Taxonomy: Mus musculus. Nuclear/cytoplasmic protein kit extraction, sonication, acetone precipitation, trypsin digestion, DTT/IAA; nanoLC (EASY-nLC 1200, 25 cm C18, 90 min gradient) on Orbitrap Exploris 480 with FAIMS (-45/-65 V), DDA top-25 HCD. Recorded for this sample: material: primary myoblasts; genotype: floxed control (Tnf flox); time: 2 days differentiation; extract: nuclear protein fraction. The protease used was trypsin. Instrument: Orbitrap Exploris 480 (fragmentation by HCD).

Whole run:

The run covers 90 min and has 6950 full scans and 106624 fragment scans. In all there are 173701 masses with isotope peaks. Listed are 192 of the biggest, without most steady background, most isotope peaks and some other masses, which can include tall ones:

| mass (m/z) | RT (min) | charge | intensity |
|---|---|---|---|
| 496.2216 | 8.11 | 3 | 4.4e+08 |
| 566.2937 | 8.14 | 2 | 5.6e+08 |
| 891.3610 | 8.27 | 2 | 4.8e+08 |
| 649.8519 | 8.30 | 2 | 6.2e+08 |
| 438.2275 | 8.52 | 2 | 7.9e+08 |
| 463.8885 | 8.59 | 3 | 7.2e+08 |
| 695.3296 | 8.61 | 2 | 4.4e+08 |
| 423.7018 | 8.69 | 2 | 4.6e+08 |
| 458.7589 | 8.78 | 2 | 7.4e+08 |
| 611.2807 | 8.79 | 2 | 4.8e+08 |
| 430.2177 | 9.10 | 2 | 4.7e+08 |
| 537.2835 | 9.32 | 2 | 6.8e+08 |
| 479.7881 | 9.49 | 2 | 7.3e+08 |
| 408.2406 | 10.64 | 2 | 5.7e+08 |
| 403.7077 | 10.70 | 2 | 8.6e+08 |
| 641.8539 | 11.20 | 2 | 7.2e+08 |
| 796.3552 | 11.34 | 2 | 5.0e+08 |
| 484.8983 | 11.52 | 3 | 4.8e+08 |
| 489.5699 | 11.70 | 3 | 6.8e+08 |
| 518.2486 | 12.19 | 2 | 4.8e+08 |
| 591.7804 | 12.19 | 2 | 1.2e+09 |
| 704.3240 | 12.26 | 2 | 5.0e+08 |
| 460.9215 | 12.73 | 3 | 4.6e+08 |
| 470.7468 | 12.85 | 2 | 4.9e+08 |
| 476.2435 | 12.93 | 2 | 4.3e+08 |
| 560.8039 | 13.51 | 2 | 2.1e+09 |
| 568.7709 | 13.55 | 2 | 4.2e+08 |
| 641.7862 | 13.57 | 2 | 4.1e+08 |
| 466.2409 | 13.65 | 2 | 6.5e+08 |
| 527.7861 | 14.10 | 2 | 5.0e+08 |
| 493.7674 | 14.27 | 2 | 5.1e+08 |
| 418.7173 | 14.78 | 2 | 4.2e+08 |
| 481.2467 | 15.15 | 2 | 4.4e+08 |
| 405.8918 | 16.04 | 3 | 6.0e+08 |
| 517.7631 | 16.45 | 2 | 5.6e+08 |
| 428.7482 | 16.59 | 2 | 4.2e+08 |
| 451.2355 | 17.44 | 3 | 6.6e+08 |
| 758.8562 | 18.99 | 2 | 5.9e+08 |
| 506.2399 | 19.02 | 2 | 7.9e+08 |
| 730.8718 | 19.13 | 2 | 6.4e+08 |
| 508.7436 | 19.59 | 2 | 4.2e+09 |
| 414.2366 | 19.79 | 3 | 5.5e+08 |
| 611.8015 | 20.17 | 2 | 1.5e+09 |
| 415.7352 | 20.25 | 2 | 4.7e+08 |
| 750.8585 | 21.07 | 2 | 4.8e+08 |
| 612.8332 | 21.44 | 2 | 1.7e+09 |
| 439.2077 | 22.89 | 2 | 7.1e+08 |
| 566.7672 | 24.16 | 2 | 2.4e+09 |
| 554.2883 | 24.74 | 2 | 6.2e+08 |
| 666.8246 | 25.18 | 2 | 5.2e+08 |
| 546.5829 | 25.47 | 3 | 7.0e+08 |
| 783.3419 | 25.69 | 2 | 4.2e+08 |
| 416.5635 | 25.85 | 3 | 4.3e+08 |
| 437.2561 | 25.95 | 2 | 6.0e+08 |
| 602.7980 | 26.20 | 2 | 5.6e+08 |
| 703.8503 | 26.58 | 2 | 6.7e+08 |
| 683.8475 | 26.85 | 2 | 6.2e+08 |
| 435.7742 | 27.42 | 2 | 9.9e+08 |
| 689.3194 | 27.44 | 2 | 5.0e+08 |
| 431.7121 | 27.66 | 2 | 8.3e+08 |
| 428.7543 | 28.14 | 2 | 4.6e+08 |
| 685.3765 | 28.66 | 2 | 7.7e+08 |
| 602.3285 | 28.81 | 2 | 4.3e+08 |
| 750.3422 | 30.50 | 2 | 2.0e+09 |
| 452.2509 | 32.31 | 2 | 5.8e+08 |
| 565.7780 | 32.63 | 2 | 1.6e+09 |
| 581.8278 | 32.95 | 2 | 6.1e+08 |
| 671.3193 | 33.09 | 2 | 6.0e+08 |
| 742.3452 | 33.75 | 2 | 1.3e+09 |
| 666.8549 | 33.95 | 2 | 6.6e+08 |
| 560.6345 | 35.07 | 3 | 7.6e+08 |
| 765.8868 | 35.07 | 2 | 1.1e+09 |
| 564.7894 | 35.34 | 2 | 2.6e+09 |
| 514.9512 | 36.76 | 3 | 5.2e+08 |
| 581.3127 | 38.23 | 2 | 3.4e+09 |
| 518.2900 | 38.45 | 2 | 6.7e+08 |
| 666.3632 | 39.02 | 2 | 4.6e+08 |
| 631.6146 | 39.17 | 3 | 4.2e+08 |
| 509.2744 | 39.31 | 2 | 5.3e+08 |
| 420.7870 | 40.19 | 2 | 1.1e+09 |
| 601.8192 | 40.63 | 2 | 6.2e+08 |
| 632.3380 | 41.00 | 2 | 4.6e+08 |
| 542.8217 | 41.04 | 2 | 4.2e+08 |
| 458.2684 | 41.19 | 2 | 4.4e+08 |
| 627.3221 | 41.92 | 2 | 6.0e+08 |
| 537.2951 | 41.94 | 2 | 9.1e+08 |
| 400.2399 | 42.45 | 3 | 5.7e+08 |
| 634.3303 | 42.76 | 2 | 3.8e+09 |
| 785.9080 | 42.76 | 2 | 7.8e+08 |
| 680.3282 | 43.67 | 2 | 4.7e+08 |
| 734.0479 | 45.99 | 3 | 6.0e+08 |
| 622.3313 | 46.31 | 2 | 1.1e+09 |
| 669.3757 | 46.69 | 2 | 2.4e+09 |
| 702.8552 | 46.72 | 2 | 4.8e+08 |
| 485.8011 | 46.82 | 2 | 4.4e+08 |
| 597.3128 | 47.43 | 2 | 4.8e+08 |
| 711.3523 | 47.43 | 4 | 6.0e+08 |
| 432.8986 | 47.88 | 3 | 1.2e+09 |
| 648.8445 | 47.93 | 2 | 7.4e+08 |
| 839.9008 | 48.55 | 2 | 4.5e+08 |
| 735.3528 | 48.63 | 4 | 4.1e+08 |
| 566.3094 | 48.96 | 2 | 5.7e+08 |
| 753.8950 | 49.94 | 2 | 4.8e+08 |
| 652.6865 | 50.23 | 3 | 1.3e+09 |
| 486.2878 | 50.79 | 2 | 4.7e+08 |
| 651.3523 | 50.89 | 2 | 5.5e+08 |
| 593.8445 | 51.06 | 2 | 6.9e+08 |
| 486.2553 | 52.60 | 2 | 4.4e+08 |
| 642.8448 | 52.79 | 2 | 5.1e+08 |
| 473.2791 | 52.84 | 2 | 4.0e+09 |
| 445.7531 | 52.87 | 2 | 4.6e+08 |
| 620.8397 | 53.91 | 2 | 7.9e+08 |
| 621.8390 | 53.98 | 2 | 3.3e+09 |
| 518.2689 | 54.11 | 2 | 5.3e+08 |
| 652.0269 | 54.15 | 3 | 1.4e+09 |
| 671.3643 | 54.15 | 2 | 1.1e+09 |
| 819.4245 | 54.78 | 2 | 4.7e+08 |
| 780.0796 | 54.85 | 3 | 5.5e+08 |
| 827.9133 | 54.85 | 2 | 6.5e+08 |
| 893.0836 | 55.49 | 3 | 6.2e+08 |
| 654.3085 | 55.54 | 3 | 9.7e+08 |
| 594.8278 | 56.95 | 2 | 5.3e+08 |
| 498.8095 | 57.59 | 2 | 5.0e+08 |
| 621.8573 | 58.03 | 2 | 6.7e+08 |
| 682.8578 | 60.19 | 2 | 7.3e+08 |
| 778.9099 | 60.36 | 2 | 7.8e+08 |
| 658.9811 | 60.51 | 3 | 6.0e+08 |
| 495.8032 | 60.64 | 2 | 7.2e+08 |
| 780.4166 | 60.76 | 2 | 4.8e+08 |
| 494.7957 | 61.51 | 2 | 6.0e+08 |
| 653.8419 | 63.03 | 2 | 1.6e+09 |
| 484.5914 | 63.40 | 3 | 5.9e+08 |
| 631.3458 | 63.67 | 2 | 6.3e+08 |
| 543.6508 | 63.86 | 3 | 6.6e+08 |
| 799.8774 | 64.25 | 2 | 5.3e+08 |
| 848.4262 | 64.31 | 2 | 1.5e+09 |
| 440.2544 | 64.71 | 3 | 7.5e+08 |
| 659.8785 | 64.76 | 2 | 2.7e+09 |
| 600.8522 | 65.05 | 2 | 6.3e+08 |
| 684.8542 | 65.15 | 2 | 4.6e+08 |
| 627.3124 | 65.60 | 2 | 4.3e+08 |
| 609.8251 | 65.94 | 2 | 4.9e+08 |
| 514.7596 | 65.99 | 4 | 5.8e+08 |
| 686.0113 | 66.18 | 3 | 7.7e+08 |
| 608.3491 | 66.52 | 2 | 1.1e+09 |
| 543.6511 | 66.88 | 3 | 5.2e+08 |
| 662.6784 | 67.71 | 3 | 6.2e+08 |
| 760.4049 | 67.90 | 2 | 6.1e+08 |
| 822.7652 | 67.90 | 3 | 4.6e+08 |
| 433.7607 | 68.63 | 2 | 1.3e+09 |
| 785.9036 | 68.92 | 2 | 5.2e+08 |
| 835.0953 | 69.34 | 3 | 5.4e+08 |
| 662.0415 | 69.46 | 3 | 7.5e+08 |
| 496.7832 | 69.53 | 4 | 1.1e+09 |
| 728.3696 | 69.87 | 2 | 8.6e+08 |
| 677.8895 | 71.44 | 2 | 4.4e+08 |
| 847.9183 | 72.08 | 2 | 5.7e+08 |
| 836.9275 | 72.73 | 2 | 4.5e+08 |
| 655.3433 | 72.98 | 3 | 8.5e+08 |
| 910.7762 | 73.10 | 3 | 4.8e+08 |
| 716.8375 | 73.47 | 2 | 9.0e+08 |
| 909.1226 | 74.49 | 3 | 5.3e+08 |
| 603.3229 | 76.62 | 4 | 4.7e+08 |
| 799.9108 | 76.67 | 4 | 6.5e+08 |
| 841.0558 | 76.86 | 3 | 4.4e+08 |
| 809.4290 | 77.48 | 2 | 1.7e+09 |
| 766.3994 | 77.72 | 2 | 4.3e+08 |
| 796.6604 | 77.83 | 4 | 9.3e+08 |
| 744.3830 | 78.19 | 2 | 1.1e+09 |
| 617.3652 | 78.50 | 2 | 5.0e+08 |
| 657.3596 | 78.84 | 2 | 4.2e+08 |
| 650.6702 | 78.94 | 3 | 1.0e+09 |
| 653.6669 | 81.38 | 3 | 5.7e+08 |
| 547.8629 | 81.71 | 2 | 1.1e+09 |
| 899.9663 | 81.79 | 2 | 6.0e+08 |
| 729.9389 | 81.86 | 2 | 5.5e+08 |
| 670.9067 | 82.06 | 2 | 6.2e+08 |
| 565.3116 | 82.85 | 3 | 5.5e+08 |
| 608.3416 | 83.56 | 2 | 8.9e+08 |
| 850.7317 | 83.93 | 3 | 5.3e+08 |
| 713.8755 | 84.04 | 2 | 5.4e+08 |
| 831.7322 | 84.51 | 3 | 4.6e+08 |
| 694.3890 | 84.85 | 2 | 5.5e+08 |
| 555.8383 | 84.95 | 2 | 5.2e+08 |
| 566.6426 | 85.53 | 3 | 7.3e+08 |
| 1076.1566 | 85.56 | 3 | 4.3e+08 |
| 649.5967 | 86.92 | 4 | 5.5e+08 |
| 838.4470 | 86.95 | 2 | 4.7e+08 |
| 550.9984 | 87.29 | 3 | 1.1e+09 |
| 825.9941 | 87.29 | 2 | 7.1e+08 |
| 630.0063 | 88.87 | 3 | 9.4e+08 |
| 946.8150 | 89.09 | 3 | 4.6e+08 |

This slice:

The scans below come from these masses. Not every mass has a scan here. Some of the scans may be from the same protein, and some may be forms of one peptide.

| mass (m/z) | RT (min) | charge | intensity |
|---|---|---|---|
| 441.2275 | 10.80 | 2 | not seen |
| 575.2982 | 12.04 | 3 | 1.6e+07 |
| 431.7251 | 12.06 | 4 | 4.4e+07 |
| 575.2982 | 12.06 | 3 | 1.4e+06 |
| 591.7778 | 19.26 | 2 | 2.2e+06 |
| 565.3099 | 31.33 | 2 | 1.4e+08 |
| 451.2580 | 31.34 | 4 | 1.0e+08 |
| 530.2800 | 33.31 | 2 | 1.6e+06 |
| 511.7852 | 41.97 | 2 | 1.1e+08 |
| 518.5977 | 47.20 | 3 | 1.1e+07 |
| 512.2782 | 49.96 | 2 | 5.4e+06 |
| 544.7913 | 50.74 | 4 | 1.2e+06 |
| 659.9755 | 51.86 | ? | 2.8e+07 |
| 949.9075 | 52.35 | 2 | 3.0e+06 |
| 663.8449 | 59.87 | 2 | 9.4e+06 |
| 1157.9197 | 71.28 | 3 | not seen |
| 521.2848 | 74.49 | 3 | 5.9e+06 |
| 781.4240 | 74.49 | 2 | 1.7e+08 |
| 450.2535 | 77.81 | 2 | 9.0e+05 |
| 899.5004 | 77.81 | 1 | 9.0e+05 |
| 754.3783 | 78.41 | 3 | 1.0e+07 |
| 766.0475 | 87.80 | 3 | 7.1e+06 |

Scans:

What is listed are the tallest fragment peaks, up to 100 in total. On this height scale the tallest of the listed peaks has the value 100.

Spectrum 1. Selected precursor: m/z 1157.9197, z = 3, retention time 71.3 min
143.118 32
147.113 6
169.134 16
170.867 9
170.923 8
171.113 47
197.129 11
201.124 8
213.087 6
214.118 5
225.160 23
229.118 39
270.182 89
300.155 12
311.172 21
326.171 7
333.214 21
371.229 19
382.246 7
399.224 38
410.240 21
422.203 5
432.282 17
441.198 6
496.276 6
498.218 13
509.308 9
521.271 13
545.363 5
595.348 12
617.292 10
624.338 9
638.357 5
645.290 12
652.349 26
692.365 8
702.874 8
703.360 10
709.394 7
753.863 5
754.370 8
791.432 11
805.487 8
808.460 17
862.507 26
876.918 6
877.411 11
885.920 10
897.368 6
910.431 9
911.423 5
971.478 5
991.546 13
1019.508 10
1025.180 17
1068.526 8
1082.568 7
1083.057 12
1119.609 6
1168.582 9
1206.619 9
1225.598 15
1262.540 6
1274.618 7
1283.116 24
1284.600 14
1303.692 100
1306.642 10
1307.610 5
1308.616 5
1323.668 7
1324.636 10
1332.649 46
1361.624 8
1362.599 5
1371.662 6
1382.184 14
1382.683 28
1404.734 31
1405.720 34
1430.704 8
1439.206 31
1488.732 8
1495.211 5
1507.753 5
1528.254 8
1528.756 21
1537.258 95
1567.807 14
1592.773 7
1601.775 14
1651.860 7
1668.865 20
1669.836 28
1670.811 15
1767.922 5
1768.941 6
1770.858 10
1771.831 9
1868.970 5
Peptide call: GLVEPVNVVDNGDGTHTVTYTPSQEGPYIVSVK 0.99
From: Filamin-B (Flnb, Q80X90)
Assigned peaks: [(143.118, "a2"), (147.113, "y1"), (169.134, "internal PV-CO"), (171.113, "b2"), (197.129, "internal PV"), (201.124, "internal TV"), (214.118, "internal VN"), (229.118, "internal VE"), (270.182, "b3"), (311.172, "internal PVN"), (326.171, "internal VEP"), (333.214, "y3"), (371.229, "a4"), (399.224, "b4"), (410.240, "internal PVNV"), (432.282, "y4"), (496.276, "b5"), (509.308, "internal PVNVV"), (545.363, "y5"), (595.348, "b6"), (624.338, "internal PVNVVD"), (652.349, "y12++"), (692.365, "b7-NH3"), (702.874, "y13++"), (709.394, "b7"), (791.432, "b8-NH3"), (805.487, "y7"), (808.460, "b8"), (862.507, "y8"), (991.546, "y9"), (1082.568, "y20++"), (1119.609, "y10"), (1168.582, "y22++"), (1225.598, "y23++"), (1274.618, "y24-NH3++"), (1283.116, "y24++"), (1303.692, "y12"), (1332.649, "y25++"), (1382.184, "y26++"), (1382.683, "y26++ iso1"), (1404.734, "y13"), (1430.704, "y27-NH3++"), (1439.206, "y27++"), (1488.732, "y28++"), (1528.254, "y29-H2O++"), (1528.756, "y29-NH3++"), (1537.258, "y29++"), (1567.807, "y14"), (1592.773, "y30-H2O++"), (1601.775, "y30++"), (1668.865, "y15"), (1767.922, "y16"), (1868.970, "y17")]

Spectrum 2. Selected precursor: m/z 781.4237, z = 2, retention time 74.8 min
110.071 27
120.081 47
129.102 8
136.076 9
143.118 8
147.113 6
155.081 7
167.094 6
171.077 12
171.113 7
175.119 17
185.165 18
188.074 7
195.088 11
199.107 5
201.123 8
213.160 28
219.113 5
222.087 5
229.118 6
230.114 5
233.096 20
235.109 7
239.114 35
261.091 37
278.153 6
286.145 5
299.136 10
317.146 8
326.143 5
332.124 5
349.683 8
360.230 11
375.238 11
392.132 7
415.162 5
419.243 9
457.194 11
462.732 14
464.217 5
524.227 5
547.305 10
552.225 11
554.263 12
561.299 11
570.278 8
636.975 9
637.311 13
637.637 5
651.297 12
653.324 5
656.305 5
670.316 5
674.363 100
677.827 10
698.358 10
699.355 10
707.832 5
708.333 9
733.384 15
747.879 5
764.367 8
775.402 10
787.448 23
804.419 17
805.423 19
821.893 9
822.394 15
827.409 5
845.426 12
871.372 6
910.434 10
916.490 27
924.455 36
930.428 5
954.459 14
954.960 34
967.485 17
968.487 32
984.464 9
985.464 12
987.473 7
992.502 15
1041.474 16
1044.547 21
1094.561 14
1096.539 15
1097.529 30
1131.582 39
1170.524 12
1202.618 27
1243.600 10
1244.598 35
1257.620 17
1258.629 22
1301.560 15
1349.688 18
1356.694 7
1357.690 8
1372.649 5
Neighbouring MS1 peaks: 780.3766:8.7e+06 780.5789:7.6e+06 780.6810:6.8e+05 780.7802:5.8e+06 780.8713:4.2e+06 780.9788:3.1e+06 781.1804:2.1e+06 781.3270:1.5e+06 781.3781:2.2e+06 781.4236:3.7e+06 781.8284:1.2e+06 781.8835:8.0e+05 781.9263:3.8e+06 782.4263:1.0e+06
Peptide call: VLFASQEIPASPFR 0.99
From: Filamin-B (Flnb, Q80X90)
Assigned peaks: [(120.081, "imm. F"), (175.119, "y1"), (185.165, "a2"), (213.160, "b2"), (360.230, "b3"), (419.243, "y3"), (674.363, "y6"), (775.402, "b7"), (787.448, "y7"), (916.490, "y8"), (1044.547, "y9"), (1131.582, "y10"), (1202.618, "y11"), (1349.688, "y12")]
Probably co-isolated: THSDSKPYGPTSVGLDFSLPGMEHVYGIPEHADSLR, charge 5, m/z 780.18; its peaks: b2 239.114, y3 375.238, y5 561.299, b6 656.305, y6 698.358, y8 924.455, y10 1094.561, y11 1257.620, y12 1356.694

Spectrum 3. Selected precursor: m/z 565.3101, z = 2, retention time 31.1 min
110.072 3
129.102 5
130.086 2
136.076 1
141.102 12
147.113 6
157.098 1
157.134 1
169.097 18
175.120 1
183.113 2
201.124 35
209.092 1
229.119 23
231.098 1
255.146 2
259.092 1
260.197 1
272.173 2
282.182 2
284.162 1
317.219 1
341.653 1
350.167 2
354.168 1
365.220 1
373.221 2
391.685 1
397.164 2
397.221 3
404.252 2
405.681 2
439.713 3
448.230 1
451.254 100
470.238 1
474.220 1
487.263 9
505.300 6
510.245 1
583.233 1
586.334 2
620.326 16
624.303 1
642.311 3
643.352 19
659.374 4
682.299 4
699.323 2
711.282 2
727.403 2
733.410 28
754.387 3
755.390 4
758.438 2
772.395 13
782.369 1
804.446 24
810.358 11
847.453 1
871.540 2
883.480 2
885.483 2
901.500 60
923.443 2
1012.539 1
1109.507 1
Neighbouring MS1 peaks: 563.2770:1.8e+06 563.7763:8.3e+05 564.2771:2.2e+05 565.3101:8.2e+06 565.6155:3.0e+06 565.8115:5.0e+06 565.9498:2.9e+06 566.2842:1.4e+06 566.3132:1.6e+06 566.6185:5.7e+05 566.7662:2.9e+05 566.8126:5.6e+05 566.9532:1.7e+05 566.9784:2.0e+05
Peptide call: VEPAIDTSGIK 0.99
From: Filamin-B (Flnb, Q80X90)
Assigned peaks: [(129.102, "y1-H2O"), (130.086, "y1-NH3"), (141.102, "internal PA-CO"), (147.113, "y1"), (169.097, "internal PA"), (201.124, "a2"), (229.119, "b2"), (260.197, "y2"), (282.182, "internal PAI"), (317.219, "y3"), (404.252, "y4"), (451.254, "y9++"), (505.300, "y5"), (620.326, "y6"), (733.410, "y7"), (804.446, "y8"), (901.500, "y9"), (1012.539, "y10-H2O")]
Probably co-isolated: VC[Carbamidomethyl]HLGDQLEGVNTPR, charge 3, m/z 565.62; its peaks: y1 175.120, y2 272.173, y3 373.221, b3 397.164, y4 487.263, y5 586.334, y6 643.352, b6 682.299, y7 772.395, b7 810.358, y8 885.483, b8 923.443, b10 1109.507

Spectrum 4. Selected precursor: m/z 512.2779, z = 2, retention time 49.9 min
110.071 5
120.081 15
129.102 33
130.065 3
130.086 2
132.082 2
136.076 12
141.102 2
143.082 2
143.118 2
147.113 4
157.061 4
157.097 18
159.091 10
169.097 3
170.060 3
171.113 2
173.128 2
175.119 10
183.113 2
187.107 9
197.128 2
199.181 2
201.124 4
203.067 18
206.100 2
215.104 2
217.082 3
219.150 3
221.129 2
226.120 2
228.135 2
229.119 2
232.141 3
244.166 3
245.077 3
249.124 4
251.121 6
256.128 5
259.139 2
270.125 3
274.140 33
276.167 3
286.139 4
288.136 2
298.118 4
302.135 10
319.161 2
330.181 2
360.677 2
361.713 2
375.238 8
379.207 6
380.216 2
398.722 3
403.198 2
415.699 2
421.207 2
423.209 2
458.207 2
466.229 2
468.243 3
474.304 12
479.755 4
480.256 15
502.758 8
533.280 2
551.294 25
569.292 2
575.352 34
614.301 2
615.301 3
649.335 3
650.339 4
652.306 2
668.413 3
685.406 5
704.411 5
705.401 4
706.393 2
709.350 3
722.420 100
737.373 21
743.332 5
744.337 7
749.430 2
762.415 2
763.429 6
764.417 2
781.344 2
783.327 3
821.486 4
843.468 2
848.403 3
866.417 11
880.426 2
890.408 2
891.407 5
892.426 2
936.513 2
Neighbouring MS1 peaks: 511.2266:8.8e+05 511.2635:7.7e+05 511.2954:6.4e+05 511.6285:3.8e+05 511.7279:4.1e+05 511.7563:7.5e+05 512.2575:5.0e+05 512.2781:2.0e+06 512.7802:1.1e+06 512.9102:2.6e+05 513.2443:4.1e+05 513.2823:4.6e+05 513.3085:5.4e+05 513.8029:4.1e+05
Peptide call: SN[Deamidated]VFTVVTR 0.98
From: Filamin-B (Flnb, Q80X90)
Assigned peaks: [(120.081, "imm. F"), (173.128, "internal TV-CO"), (175.119, "y1"), (183.113, "internal TV-H2O"), (187.107, "internal N[Deamidated]V-CO"), (201.124, "internal TV"), (203.067, "b2"), (215.104, "internal N[Deamidated]V"), (221.129, "internal FT-CO"), (249.124, "internal FT"), (259.139, "y2-NH3"), (274.140, "a3"), (276.167, "y2"), (302.135, "b3"), (361.713, "y6++"), (375.238, "y3"), (474.304, "y4"), (575.352, "y5"), (704.411, "y6-H2O"), (722.420, "y6"), (821.486, "y7"), (936.513, "y8")]

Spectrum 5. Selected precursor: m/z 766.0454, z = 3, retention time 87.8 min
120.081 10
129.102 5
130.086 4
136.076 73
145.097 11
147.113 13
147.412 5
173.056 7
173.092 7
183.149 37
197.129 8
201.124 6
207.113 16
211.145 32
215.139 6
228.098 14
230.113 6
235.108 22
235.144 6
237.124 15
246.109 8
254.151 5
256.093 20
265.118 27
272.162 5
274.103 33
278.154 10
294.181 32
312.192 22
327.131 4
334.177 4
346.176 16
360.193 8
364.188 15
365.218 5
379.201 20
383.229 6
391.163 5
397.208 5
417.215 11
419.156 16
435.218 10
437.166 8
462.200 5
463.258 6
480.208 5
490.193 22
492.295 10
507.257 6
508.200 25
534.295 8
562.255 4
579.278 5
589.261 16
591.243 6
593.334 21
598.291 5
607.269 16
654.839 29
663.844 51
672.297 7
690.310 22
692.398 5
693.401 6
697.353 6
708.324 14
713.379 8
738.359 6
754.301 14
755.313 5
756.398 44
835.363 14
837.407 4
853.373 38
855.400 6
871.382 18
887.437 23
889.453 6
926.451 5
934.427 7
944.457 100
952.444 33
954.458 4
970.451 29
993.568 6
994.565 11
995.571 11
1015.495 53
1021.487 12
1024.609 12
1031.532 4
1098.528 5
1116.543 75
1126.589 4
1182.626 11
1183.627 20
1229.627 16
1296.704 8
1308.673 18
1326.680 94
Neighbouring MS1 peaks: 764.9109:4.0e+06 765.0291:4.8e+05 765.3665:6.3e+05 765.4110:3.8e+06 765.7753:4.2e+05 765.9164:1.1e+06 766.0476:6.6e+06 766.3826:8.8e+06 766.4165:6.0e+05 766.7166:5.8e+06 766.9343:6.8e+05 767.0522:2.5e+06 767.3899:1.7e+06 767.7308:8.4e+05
Peptide call: DGTYAVTYVPLTAGMYTLTMK 0.99
From: Filamin-B (Flnb, Q80X90)
Assigned peaks: [(129.102, "y1-H2O"), (130.086, "y1-NH3"), (136.076, "imm. Y"), (145.097, "internal TA-CO"), (147.113, "y1"), (173.056, "b2"), (173.092, "internal TA"), (183.149, "internal PL-CO"), (197.129, "internal VP"), (201.124, "internal VT"), (207.113, "internal YA-CO"), (211.145, "internal PL"), (215.139, "internal LT"), (230.113, "internal TAG"), (235.108, "internal YA"), (237.124, "internal TY-CO"), (246.109, "a3"), (254.151, "internal AVT-H2O"), (256.093, "b3-H2O"), (265.118, "internal TY"), (272.162, "internal AVT"), (274.103, "b3"), (278.154, "y2"), (294.181, "internal PLT-H2O"), (312.192, "internal PLT"), (334.177, "internal YAV"), (346.176, "internal VTY-H2O"), (360.193, "internal YVP"), (364.188, "internal VTY"), (379.201, "y3"), (383.229, "internal PLTA"), (419.156, "b4-H2O"), (435.218, "y7-H2O++"), (437.166, "b4"), (463.258, "internal VTYV"), (480.208, "a5"), (490.193, "b5-H2O"), (508.200, "b5"), (579.278, "a6"), (589.261, "b6-H2O"), (593.334, "y5"), (607.269, "b6"), (654.839, "y12-H2O++"), (663.844, "y12++"), (690.310, "b7-H2O"), (708.324, "b7"), (713.379, "y13++"), (756.398, "y6"), (853.373, "b8-H2O"), (871.382, "b8"), (887.437, "y7"), (926.451, "y8-H2O"), (944.457, "y8"), (952.444, "b9-H2O"), (970.451, "b9"), (1015.495, "y9"), (1098.528, "y10-H2O"), (1116.543, "y10"), (1229.627, "y11"), (1308.673, "y12-H2O"), (1326.680, "y12")]

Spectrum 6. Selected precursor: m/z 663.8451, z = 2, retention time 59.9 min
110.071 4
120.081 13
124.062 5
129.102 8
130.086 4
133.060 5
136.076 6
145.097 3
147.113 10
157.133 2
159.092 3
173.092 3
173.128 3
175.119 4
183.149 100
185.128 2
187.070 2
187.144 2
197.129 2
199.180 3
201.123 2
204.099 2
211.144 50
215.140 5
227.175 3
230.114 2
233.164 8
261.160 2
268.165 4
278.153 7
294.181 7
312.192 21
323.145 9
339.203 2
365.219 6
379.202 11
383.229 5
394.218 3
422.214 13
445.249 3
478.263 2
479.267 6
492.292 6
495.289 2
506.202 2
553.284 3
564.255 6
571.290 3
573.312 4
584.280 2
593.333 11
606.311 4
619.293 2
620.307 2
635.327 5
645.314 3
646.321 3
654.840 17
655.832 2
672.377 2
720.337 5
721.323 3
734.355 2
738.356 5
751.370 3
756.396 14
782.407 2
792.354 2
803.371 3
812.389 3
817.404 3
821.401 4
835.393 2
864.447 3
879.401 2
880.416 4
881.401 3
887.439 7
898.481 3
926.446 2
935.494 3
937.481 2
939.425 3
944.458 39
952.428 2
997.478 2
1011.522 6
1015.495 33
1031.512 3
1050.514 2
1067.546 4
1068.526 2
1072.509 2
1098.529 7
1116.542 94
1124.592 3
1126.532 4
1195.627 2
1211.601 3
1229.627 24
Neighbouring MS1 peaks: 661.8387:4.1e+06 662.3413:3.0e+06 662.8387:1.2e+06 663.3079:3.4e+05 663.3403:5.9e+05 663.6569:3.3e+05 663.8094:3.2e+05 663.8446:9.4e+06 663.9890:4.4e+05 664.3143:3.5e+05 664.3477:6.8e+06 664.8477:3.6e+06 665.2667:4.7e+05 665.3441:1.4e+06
Compared with scan 5, this peptide measures about 969.44 Da lighter. The peaks in common include scan 5's y3, y5, y6, y7, y8, y9, y10 and y11.
Peptide call: PLTAGMYTLTMK 0.99
From: Filamin-B (Flnb, Q80X90)
Assigned peaks: [(129.102, "y1-H2O"), (130.086, "y1-NH3"), (136.076, "imm. Y"), (145.097, "internal TA-CO"), (147.113, "y1"), (173.092, "internal TA"), (183.149, "a2"), (187.144, "internal LT-CO"), (197.129, "internal LT-H2O"), (211.144, "b2"), (215.140, "internal LT"), (230.114, "internal TAG"), (278.153, "y2"), (294.181, "b3-H2O"), (312.192, "b3"), (365.219, "b4-H2O"), (379.202, "y3"), (383.229, "b4"), (553.284, "b6-H2O"), (571.290, "b6"), (593.333, "y5"), (606.311, "y11-H2O++"), (654.840, "parent-H2O++"), (734.355, "b7"), (756.396, "y6"), (887.439, "y7"), (926.446, "y8-H2O"), (944.458, "y8"), (997.478, "y9-H2O"), (1015.495, "y9"), (1098.529, "y10-H2O"), (1116.542, "y10"), (1229.627, "y11")]

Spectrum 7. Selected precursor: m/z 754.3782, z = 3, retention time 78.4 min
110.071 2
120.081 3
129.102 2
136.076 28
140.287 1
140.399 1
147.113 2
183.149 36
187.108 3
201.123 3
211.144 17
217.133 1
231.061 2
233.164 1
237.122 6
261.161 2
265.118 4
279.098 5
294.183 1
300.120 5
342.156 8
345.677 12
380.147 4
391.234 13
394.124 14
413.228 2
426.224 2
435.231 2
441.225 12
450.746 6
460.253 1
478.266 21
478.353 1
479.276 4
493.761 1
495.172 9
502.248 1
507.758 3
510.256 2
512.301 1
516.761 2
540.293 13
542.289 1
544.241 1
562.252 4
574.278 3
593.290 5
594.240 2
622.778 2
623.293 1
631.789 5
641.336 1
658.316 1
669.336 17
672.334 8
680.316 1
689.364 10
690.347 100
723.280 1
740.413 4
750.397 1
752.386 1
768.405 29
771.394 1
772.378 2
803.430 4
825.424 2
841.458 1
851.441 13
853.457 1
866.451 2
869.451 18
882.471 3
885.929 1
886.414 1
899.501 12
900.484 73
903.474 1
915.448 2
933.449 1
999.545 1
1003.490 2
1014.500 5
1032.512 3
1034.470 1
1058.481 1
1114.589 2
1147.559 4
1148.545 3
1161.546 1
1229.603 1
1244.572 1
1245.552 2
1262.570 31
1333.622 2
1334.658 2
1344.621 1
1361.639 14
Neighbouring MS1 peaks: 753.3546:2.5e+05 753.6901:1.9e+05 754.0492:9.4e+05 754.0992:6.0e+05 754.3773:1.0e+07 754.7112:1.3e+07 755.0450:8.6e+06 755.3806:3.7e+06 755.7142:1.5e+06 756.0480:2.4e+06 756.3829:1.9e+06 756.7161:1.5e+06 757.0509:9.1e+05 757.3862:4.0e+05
Peptide call: GFHVVEVTYDDVPIPN[Deamidated]SPFK 0.99
From: Filamin-B (Flnb, Q80X90)
Assigned peaks: [(110.071, "imm. H"), (120.081, "imm. F"), (129.102, "y1-H2O"), (136.076, "imm. Y"), (147.113, "y1"), (183.149, "internal PI-CO"), (201.123, "internal VT"), (211.144, "internal PI"), (231.061, "internal DD"), (237.122, "internal TY-CO"), (265.118, "internal TY"), (279.098, "internal YD"), (294.183, "y2"), (300.120, "internal PN[Deamidated]S"), (342.156, "b3"), (345.677, "y6++"), (380.147, "internal TYD"), (391.234, "y3"), (394.124, "internal YDD"), (413.228, "a4"), (426.224, "b8-H2O++"), (435.231, "b8++"), (441.225, "b4"), (450.746, "y8++"), (460.253, "y4-H2O"), (478.266, "y4"), (495.172, "internal TYDD"), (507.758, "b9-H2O++"), (510.256, "internal PIPN[Deamidated]S"), (512.301, "a5"), (516.761, "b9++"), (540.293, "b5"), (544.241, "internal PN[Deamidated]SPF"), (574.278, "b10++"), (593.290, "y5"), (622.778, "b11-H2O++"), (631.789, "b11++"), (669.336, "b6"), (672.334, "y6-H2O"), (690.347, "y6"), (740.413, "a7"), (750.397, "b7-H2O"), (768.405, "b7"), (803.430, "y7"), (841.458, "a8"), (851.441, "b8-H2O"), (869.451, "b8"), (882.471, "y8-H2O"), (900.484, "y8"), (999.545, "y9"), (1014.500, "b9-H2O"), (1032.512, "b9"), (1114.589, "y10"), (1229.603, "y11"), (1262.570, "b11"), (1361.639, "b12")]

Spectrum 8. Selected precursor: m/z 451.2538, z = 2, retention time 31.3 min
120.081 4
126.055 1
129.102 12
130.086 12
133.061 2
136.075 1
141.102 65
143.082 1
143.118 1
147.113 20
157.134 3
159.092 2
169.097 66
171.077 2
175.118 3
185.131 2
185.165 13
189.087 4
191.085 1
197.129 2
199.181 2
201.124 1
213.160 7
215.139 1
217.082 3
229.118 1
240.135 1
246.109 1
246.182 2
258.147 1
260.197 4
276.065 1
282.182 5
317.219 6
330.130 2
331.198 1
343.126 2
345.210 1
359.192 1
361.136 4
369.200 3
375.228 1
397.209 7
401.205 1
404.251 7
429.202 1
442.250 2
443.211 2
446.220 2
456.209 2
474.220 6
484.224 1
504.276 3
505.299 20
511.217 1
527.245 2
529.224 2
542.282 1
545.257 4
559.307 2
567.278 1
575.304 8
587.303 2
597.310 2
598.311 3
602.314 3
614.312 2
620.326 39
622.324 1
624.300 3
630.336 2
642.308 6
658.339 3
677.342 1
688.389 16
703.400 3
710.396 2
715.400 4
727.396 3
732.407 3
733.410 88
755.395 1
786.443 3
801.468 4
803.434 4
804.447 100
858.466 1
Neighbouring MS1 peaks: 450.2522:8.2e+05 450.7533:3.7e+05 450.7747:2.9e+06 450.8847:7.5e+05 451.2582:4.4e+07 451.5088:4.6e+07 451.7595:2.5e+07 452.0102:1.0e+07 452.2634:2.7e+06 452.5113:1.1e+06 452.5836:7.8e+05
Relative to scan 3, the neutral mass is about 228.11 Da lighter. The two peak together, so the shorter may have broken off the longer in the ion source. Recurring here: scan 3's y1, y2, y3, y4, y5, y6, y7 and y8.
Peptide call: PAIDTSGIK 0.99
From: Filamin-B (Flnb, Q80X90)
Assigned peaks: [(129.102, "y1-H2O"), (130.086, "y1-NH3"), (141.102, "a2"), (147.113, "y1"), (169.097, "b2"), (171.077, "internal TS-H2O"), (189.087, "internal TS"), (201.124, "internal ID-CO"), (217.082, "internal DT"), (229.118, "internal ID"), (240.135, "internal SGI-H2O"), (246.109, "internal TSG"), (258.147, "internal SGI"), (260.197, "y2"), (282.182, "b3"), (317.219, "y3"), (359.192, "internal TSGI"), (361.136, "internal DTSG"), (397.209, "b4"), (401.205, "internal AIDT"), (404.251, "y4"), (442.250, "parent-H2O++"), (505.299, "y5"), (567.278, "b6-H2O"), (602.314, "y6-H2O"), (614.312, "a7"), (620.326, "y6"), (624.300, "b7-H2O"), (642.308, "b7"), (715.400, "y7-H2O"), (727.396, "a8"), (733.410, "y7"), (755.395, "b8"), (786.443, "y8-H2O"), (804.447, "y8")]

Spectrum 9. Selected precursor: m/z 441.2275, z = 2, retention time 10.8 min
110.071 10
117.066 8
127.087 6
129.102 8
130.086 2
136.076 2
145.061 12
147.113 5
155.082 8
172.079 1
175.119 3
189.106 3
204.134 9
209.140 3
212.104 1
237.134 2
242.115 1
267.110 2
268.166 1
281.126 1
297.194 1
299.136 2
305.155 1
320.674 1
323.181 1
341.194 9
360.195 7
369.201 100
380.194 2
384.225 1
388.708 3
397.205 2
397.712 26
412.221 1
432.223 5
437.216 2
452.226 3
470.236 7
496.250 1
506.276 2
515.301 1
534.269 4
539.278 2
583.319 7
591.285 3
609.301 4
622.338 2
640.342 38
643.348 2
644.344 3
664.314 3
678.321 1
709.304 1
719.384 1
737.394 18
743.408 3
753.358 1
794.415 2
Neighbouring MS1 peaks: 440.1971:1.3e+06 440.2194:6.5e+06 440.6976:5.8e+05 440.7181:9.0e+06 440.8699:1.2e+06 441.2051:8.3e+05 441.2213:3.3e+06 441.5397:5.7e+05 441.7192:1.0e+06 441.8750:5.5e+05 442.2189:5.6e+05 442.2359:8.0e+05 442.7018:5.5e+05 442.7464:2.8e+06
Peptide call: SGPGLEHGK 0.99
From: Filamin-B (Flnb, Q80X90)
Assigned peaks: [(110.071, "imm. H"), (117.066, "a2"), (127.087, "internal GP-CO"), (129.102, "y1-H2O"), (130.086, "y1-NH3"), (145.061, "b2"), (147.113, "y1"), (155.082, "internal GP"), (204.134, "y2"), (212.104, "internal GPG"), (242.115, "b3"), (267.110, "internal EH"), (268.166, "internal PGL"), (281.126, "b4-H2O"), (299.136, "b4"), (320.674, "y6++"), (323.181, "y3-H2O"), (341.194, "y3"), (360.195, "y7-H2O++"), (369.201, "y7++"), (380.194, "internal LEH"), (384.225, "a5"), (388.708, "y8-H2O++"), (397.712, "y8++"), (412.221, "b5"), (432.223, "parent-H2O++"), (437.216, "internal GLEH"), (452.226, "y4-H2O"), (470.236, "y4"), (534.269, "internal PGLEH"), (583.319, "y5"), (591.285, "internal PGLEHG"), (622.338, "y6-H2O"), (640.342, "y6"), (678.321, "b7"), (719.384, "y7-H2O"), (737.394, "y7"), (794.415, "y8")]

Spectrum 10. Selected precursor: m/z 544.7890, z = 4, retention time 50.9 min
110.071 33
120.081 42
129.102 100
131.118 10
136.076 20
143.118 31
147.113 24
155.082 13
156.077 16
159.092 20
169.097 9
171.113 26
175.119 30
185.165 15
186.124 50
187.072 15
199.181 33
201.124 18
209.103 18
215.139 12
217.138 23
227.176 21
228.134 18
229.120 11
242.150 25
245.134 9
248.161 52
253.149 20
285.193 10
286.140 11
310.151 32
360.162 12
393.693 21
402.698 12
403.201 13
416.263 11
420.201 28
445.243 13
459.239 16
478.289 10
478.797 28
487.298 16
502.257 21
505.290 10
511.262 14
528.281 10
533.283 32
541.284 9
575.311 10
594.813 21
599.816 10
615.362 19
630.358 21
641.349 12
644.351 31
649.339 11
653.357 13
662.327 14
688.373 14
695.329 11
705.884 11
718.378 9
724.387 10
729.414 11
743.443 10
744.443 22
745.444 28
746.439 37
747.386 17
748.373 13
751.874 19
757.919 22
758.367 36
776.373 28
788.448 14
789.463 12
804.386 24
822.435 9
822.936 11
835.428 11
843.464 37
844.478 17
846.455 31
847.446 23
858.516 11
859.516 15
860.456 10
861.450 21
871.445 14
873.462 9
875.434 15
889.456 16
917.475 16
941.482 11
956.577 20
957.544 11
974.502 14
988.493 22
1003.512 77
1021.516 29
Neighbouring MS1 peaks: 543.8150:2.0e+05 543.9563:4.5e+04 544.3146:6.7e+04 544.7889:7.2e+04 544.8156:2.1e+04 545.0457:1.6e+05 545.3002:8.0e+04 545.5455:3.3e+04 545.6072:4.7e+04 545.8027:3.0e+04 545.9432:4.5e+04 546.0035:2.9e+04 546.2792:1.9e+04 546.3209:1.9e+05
Peptide call: none found

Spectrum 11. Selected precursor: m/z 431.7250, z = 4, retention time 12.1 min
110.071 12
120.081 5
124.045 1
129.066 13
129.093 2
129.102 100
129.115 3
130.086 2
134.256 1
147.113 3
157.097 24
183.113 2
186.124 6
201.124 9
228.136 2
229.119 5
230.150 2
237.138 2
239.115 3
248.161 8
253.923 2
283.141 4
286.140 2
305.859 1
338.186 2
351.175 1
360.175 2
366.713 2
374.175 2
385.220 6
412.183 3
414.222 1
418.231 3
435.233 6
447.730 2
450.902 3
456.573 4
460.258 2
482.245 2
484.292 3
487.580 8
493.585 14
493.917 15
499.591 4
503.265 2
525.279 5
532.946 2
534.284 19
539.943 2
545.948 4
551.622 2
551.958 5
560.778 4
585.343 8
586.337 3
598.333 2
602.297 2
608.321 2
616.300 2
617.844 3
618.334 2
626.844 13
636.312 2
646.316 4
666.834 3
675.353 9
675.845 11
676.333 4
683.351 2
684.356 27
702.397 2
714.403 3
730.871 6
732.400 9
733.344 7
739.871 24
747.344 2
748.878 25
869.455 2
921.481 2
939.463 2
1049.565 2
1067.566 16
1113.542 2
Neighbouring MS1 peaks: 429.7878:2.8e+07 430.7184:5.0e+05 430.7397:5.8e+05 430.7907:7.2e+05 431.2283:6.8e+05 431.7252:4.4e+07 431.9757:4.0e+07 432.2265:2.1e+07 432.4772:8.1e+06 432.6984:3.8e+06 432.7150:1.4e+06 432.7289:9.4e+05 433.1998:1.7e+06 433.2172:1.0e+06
Peptide call: AGVEN[Deamidated]GKPTHFTVHTK 0.99
From: Filamin-B (Flnb, Q80X90)
Assigned peaks: [(110.071, "imm. H"), (120.081, "imm. F"), (129.066, "b2"), (129.102, "y1-H2O"), (130.086, "y1-NH3"), (147.113, "y1"), (157.097, "internal GV"), (183.113, "internal TV-H2O"), (186.124, "internal GK"), (201.124, "internal TV"), (228.136, "b3"), (229.119, "internal VE"), (230.150, "y2-H2O"), (239.115, "internal TH"), (248.161, "y2"), (286.140, "internal GVE"), (385.220, "y3"), (418.231, "y11+++"), (435.233, "y7++"), (456.573, "y12+++"), (484.292, "y4"), (499.591, "y13+++"), (525.279, "y9-H2O++"), (534.284, "y9++"), (551.622, "y15+++"), (585.343, "y5"), (598.333, "y10++"), (617.844, "y11-H2O++"), (618.334, "y11-NH3++"), (626.844, "y11++"), (675.353, "y12-H2O++"), (675.845, "y12-NH3++"), (683.351, "internal PTHFTV"), (684.356, "y12++"), (732.400, "y6"), (739.871, "y13-H2O++"), (748.878, "y13++"), (869.455, "y7"), (1049.565, "y9-H2O"), (1067.566, "y9")]

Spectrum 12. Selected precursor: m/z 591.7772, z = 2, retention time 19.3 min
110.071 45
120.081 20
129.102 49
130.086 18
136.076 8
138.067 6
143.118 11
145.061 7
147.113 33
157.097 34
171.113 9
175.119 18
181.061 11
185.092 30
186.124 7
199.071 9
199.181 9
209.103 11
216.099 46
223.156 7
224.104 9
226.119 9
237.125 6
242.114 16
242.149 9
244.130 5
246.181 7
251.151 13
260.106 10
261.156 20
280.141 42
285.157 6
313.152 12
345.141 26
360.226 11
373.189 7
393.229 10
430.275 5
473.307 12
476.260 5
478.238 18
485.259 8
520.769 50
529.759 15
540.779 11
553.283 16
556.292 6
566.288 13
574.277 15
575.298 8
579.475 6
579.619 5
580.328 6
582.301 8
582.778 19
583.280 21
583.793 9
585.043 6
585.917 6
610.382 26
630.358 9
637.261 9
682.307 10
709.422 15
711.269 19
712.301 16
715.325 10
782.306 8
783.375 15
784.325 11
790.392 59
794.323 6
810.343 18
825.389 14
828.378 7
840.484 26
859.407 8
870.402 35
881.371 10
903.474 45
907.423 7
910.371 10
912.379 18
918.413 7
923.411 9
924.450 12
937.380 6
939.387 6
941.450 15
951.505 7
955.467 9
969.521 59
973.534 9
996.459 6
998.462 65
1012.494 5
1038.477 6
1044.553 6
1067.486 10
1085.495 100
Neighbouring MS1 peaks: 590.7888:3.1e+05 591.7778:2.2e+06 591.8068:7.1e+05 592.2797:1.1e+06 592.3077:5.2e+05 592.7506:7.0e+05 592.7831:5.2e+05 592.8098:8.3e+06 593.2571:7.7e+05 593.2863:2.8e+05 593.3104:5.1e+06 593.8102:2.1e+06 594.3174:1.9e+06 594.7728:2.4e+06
Peptide call: PSGASTEC[Carbamidomethyl]FVK 0.99
From: Filamin-B (Flnb, Q80X90)
Assigned peaks: [(120.081, "imm. F"), (129.102, "y1-H2O"), (130.086, "y1-NH3"), (147.113, "y1"), (157.097, "a2"), (185.092, "b2"), (216.099, "internal SGA"), (224.104, "b3-H2O"), (242.114, "b3"), (246.181, "y2"), (285.157, "a4"), (313.152, "b4"), (553.283, "y4"), (582.778, "parent-H2O++"), (583.280, "parent-H2O++ iso1"), (783.375, "y6"), (870.402, "y7"), (937.380, "b9"), (941.450, "y8"), (998.462, "y9"), (1067.486, "y10-H2O"), (1085.495, "y10")]

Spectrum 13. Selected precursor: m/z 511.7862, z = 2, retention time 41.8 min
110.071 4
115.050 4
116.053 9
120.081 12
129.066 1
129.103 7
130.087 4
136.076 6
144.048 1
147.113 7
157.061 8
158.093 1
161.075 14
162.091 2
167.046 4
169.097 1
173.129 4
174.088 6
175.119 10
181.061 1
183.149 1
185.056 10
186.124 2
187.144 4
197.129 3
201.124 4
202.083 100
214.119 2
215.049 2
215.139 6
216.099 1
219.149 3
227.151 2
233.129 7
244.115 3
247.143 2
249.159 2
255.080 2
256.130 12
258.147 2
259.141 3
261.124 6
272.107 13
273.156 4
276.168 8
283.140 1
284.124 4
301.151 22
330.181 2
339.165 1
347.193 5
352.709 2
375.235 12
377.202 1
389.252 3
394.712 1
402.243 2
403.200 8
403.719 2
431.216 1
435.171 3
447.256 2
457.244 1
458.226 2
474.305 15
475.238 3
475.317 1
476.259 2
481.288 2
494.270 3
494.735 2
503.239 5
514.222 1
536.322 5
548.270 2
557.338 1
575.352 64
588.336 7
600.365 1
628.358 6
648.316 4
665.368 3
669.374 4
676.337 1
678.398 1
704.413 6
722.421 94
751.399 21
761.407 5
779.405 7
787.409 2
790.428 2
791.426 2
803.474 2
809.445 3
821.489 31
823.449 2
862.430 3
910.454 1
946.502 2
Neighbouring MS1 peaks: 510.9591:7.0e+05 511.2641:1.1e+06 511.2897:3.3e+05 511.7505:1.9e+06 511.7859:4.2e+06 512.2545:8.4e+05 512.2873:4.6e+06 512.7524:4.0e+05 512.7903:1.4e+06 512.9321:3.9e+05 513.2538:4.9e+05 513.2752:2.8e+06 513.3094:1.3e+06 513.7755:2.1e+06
Compared with scan 4, this peptide measures about 0.98 Da lighter. Recurring here: scan 4's y1, y2, y3, y4, y5, y6 and y7. Shifted by that mass: scan 4's b2 to 202.083, b3 to 301.151.
Peptide call: SNVFTVVTR 0.99
From: Filamin-B (Flnb, Q80X90)
Assigned peaks: [(120.081, "imm. F"), (158.093, "y1-NH3"), (173.129, "internal TV-CO"), (174.088, "a2"), (175.119, "y1"), (185.056, "b2-NH3"), (186.124, "internal NV-CO"), (201.124, "internal TV"), (202.083, "b2"), (214.119, "internal NV"), (219.149, "internal VF-CO"), (247.143, "internal VF"), (259.141, "y2-NH3"), (273.156, "a3"), (276.168, "y2"), (283.140, "b3-H2O"), (284.124, "b3-NH3"), (301.151, "b3"), (352.709, "y6-H2O++"), (375.235, "y3"), (402.243, "y7-H2O++"), (474.305, "y4"), (557.338, "y5-H2O"), (575.352, "y5"), (704.413, "y6-H2O"), (722.421, "y6"), (803.474, "y7-H2O"), (821.489, "y7")]
Probably co-isolated: RQPVFISQVVTEK, charge 3, m/z 510.96; its peaks: y1 147.113, y3 377.202, b4 481.288, b5 628.358, y7 790.428

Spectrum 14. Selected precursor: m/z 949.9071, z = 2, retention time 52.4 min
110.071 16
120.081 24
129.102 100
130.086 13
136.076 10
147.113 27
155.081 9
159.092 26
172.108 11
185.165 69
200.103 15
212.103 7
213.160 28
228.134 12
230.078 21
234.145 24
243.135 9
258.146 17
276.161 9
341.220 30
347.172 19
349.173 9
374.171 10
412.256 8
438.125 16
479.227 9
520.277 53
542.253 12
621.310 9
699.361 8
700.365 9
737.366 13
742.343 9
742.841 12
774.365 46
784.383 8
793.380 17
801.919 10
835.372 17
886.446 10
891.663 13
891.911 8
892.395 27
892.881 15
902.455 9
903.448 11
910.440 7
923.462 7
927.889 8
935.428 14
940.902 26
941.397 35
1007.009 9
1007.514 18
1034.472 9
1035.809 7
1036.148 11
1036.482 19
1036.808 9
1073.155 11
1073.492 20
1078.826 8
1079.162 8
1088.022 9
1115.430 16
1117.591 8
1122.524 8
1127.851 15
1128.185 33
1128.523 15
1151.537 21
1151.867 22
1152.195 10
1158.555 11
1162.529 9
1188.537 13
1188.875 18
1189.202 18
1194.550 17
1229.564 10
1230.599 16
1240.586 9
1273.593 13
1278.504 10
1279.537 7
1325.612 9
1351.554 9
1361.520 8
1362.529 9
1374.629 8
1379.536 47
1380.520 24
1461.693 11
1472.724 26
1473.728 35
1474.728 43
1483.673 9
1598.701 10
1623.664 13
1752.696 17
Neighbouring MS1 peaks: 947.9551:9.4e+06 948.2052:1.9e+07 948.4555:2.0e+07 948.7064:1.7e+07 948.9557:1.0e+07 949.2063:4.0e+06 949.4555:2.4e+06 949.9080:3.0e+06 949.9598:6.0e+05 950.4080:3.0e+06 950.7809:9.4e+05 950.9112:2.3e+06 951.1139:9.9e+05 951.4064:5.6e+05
Peptide call: DNADGTYQVEYTPFEK plus a sodium ion in place of a proton (+21.982 Da), site not determined 0.90
From: Filamin-B (Flnb, Q80X90)
Assigned peaks: [(120.081, "imm. F"), (129.102, "y1-H2O"), (130.086, "y1-NH3"), (136.076, "imm. Y"), (147.113, "y1"), (230.078, "b2"), (258.146, "y2-H2O"), (374.171, "internal PFE"), (520.277, "y4"), (742.343, "y12++"), (742.841, "y12++ iso1"), (784.383, "y6"), (835.372, "y14++"), (892.395, "y15++"), (935.428, "y7"), (940.902, "parent-H2O++"), (941.397, "parent-NH3++"), (1034.472, "y8"), (1115.430, "b10"), (1162.529, "y9"), (1278.504, "b11"), (1325.612, "y10"), (1361.520, "b12-H2O"), (1362.529, "b12-NH3"), (1379.536, "b12"), (1483.673, "y12"), (1598.701, "y13"), (1623.664, "b14"), (1752.696, "b15")]

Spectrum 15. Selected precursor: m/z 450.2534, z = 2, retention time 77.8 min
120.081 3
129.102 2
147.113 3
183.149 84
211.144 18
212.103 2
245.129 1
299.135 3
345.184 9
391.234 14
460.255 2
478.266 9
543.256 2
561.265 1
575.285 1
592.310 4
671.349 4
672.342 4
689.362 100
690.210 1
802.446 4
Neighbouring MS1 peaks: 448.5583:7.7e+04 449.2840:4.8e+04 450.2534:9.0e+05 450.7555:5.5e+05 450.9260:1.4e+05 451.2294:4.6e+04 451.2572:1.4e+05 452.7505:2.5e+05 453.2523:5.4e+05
Against scan 7, this peptide measures about 1361.62 Da lighter. Recurring here: scan 7's y1, y3 and y4.
Peptide call: PIPNSPFK 0.99
From: Filamin-B (Flnb, Q80X90)
Assigned peaks: [(120.081, "imm. F"), (129.102, "y1-H2O"), (147.113, "y1"), (183.149, "a2"), (211.144, "b2"), (212.103, "internal PN"), (245.129, "internal PF"), (299.135, "internal PNS"), (345.184, "y6++"), (391.234, "y3"), (460.255, "y4-H2O"), (478.266, "y4"), (543.256, "internal PNSPF"), (575.285, "y5-NH3"), (592.310, "y5"), (671.349, "y6-H2O"), (672.342, "y6-NH3"), (689.362, "y6"), (802.446, "y7")]

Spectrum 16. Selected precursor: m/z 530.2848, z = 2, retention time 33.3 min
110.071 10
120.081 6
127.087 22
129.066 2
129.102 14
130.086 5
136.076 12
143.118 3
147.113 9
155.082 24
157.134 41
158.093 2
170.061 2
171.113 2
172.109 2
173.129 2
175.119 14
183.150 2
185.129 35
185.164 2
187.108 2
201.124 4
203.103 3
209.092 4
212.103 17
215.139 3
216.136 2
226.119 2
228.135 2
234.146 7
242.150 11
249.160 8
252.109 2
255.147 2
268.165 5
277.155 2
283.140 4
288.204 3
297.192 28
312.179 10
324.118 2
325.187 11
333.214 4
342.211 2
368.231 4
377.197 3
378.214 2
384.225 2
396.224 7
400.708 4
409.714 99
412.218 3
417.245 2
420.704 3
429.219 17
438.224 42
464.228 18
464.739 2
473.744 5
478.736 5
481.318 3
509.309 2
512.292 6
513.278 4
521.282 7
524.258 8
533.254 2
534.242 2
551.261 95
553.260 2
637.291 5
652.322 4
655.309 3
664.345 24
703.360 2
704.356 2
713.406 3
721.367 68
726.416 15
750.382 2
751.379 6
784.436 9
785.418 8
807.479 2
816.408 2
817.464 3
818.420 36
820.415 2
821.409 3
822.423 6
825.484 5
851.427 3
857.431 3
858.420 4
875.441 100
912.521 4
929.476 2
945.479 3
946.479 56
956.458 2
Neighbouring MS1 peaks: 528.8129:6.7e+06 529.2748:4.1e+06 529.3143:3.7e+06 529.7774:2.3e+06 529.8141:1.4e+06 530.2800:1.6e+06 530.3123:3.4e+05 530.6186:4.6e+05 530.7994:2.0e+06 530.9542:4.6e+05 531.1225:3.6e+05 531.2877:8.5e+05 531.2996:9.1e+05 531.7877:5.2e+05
Peptide call: IAGPGLSSCVR 0.99
From: Filamin-B (Flnb, Q80X90)
Assigned peaks: [(127.087, "internal GP-CO"), (129.066, "internal AG"), (143.118, "internal GL-CO"), (155.082, "internal GP"), (157.134, "a2"), (158.093, "y1-NH3"), (171.113, "internal GL"), (173.129, "internal LS-CO"), (175.119, "y1"), (185.129, "b2"), (201.124, "internal LS"), (212.103, "internal GPG"), (226.119, "internal AGP"), (242.150, "b3"), (268.165, "internal PGL"), (283.140, "internal AGPG"), (325.187, "internal GPGL"), (368.231, "a5"), (377.197, "y3"), (378.214, "b5-H2O"), (396.224, "b5"), (400.708, "y8-H2O++"), (409.714, "y8++"), (429.219, "y9-H2O++"), (438.224, "y9++"), (464.228, "y4"), (464.739, "y10-H2O++"), (473.744, "y10++"), (509.309, "b6"), (521.282, "parent-H2O++"), (533.254, "y5-H2O"), (551.261, "y5"), (664.345, "y6"), (703.360, "y7-H2O"), (721.367, "y7"), (818.420, "y8"), (857.431, "y9-H2O"), (858.420, "y9-NH3"), (875.441, "y9"), (946.479, "y10")]

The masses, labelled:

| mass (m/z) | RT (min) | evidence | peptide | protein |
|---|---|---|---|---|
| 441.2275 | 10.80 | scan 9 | SGPGLEHGK | Flnb |
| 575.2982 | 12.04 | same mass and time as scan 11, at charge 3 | AGVEN[Deamidated]GKPTHFTVHTK | Flnb |
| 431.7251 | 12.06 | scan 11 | AGVEN[Deamidated]GKPTHFTVHTK | Flnb |
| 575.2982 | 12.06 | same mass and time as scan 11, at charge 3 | AGVEN[Deamidated]GKPTHFTVHTK | Flnb |
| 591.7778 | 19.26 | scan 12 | PSGASTEC[Carbamidomethyl]FVK | Flnb |
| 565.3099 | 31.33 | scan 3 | VEPAIDTSGIK | Flnb |
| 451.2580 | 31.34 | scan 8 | PAIDTSGIK | Flnb |
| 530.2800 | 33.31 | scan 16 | IAGPGLSSCVR | Flnb |
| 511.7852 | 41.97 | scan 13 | SNVFTVVTR | Flnb |
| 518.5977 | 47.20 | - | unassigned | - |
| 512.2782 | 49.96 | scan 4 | SN[Deamidated]VFTVVTR | Flnb |
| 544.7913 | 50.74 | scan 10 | unassigned | - |
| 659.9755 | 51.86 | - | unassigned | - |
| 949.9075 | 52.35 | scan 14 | DNADGTYQVEYTPFEK and a sodium ion in place of a proton (+21.982 Da), position not fixed by the fragments | Flnb |
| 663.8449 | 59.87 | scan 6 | PLTAGMYTLTMK | Flnb |
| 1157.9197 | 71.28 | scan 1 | GLVEPVNVVDNGDGTHTVTYTPSQEGPYIVSVK | Flnb |
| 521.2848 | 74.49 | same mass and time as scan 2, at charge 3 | VLFASQEIPASPFR | Flnb |
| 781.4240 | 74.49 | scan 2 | VLFASQEIPASPFR | Flnb |
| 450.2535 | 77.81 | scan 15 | PIPNSPFK | Flnb |
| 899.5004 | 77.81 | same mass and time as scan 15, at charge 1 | PIPNSPFK | Flnb |
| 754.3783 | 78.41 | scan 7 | GFHVVEVTYDDVPIPN[Deamidated]SPFK | Flnb |
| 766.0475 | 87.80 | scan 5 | DGTYAVTYVPLTAGMYTLTMK | Flnb |

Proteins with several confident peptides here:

- Scans 1, 2, 3, 4, 5, 6, 7, 8, 9, 11, 12, 13, 14, 15 and 16: 14 peptides of Filamin-B (Flnb, Q80X90). These scans cover residues 823-836, 858-873, 1139-1147, 1187-1207, 1222-1232, 1273-1319, 1346-1354, 1426-1436 and 1464-1496 of its 2602 residues.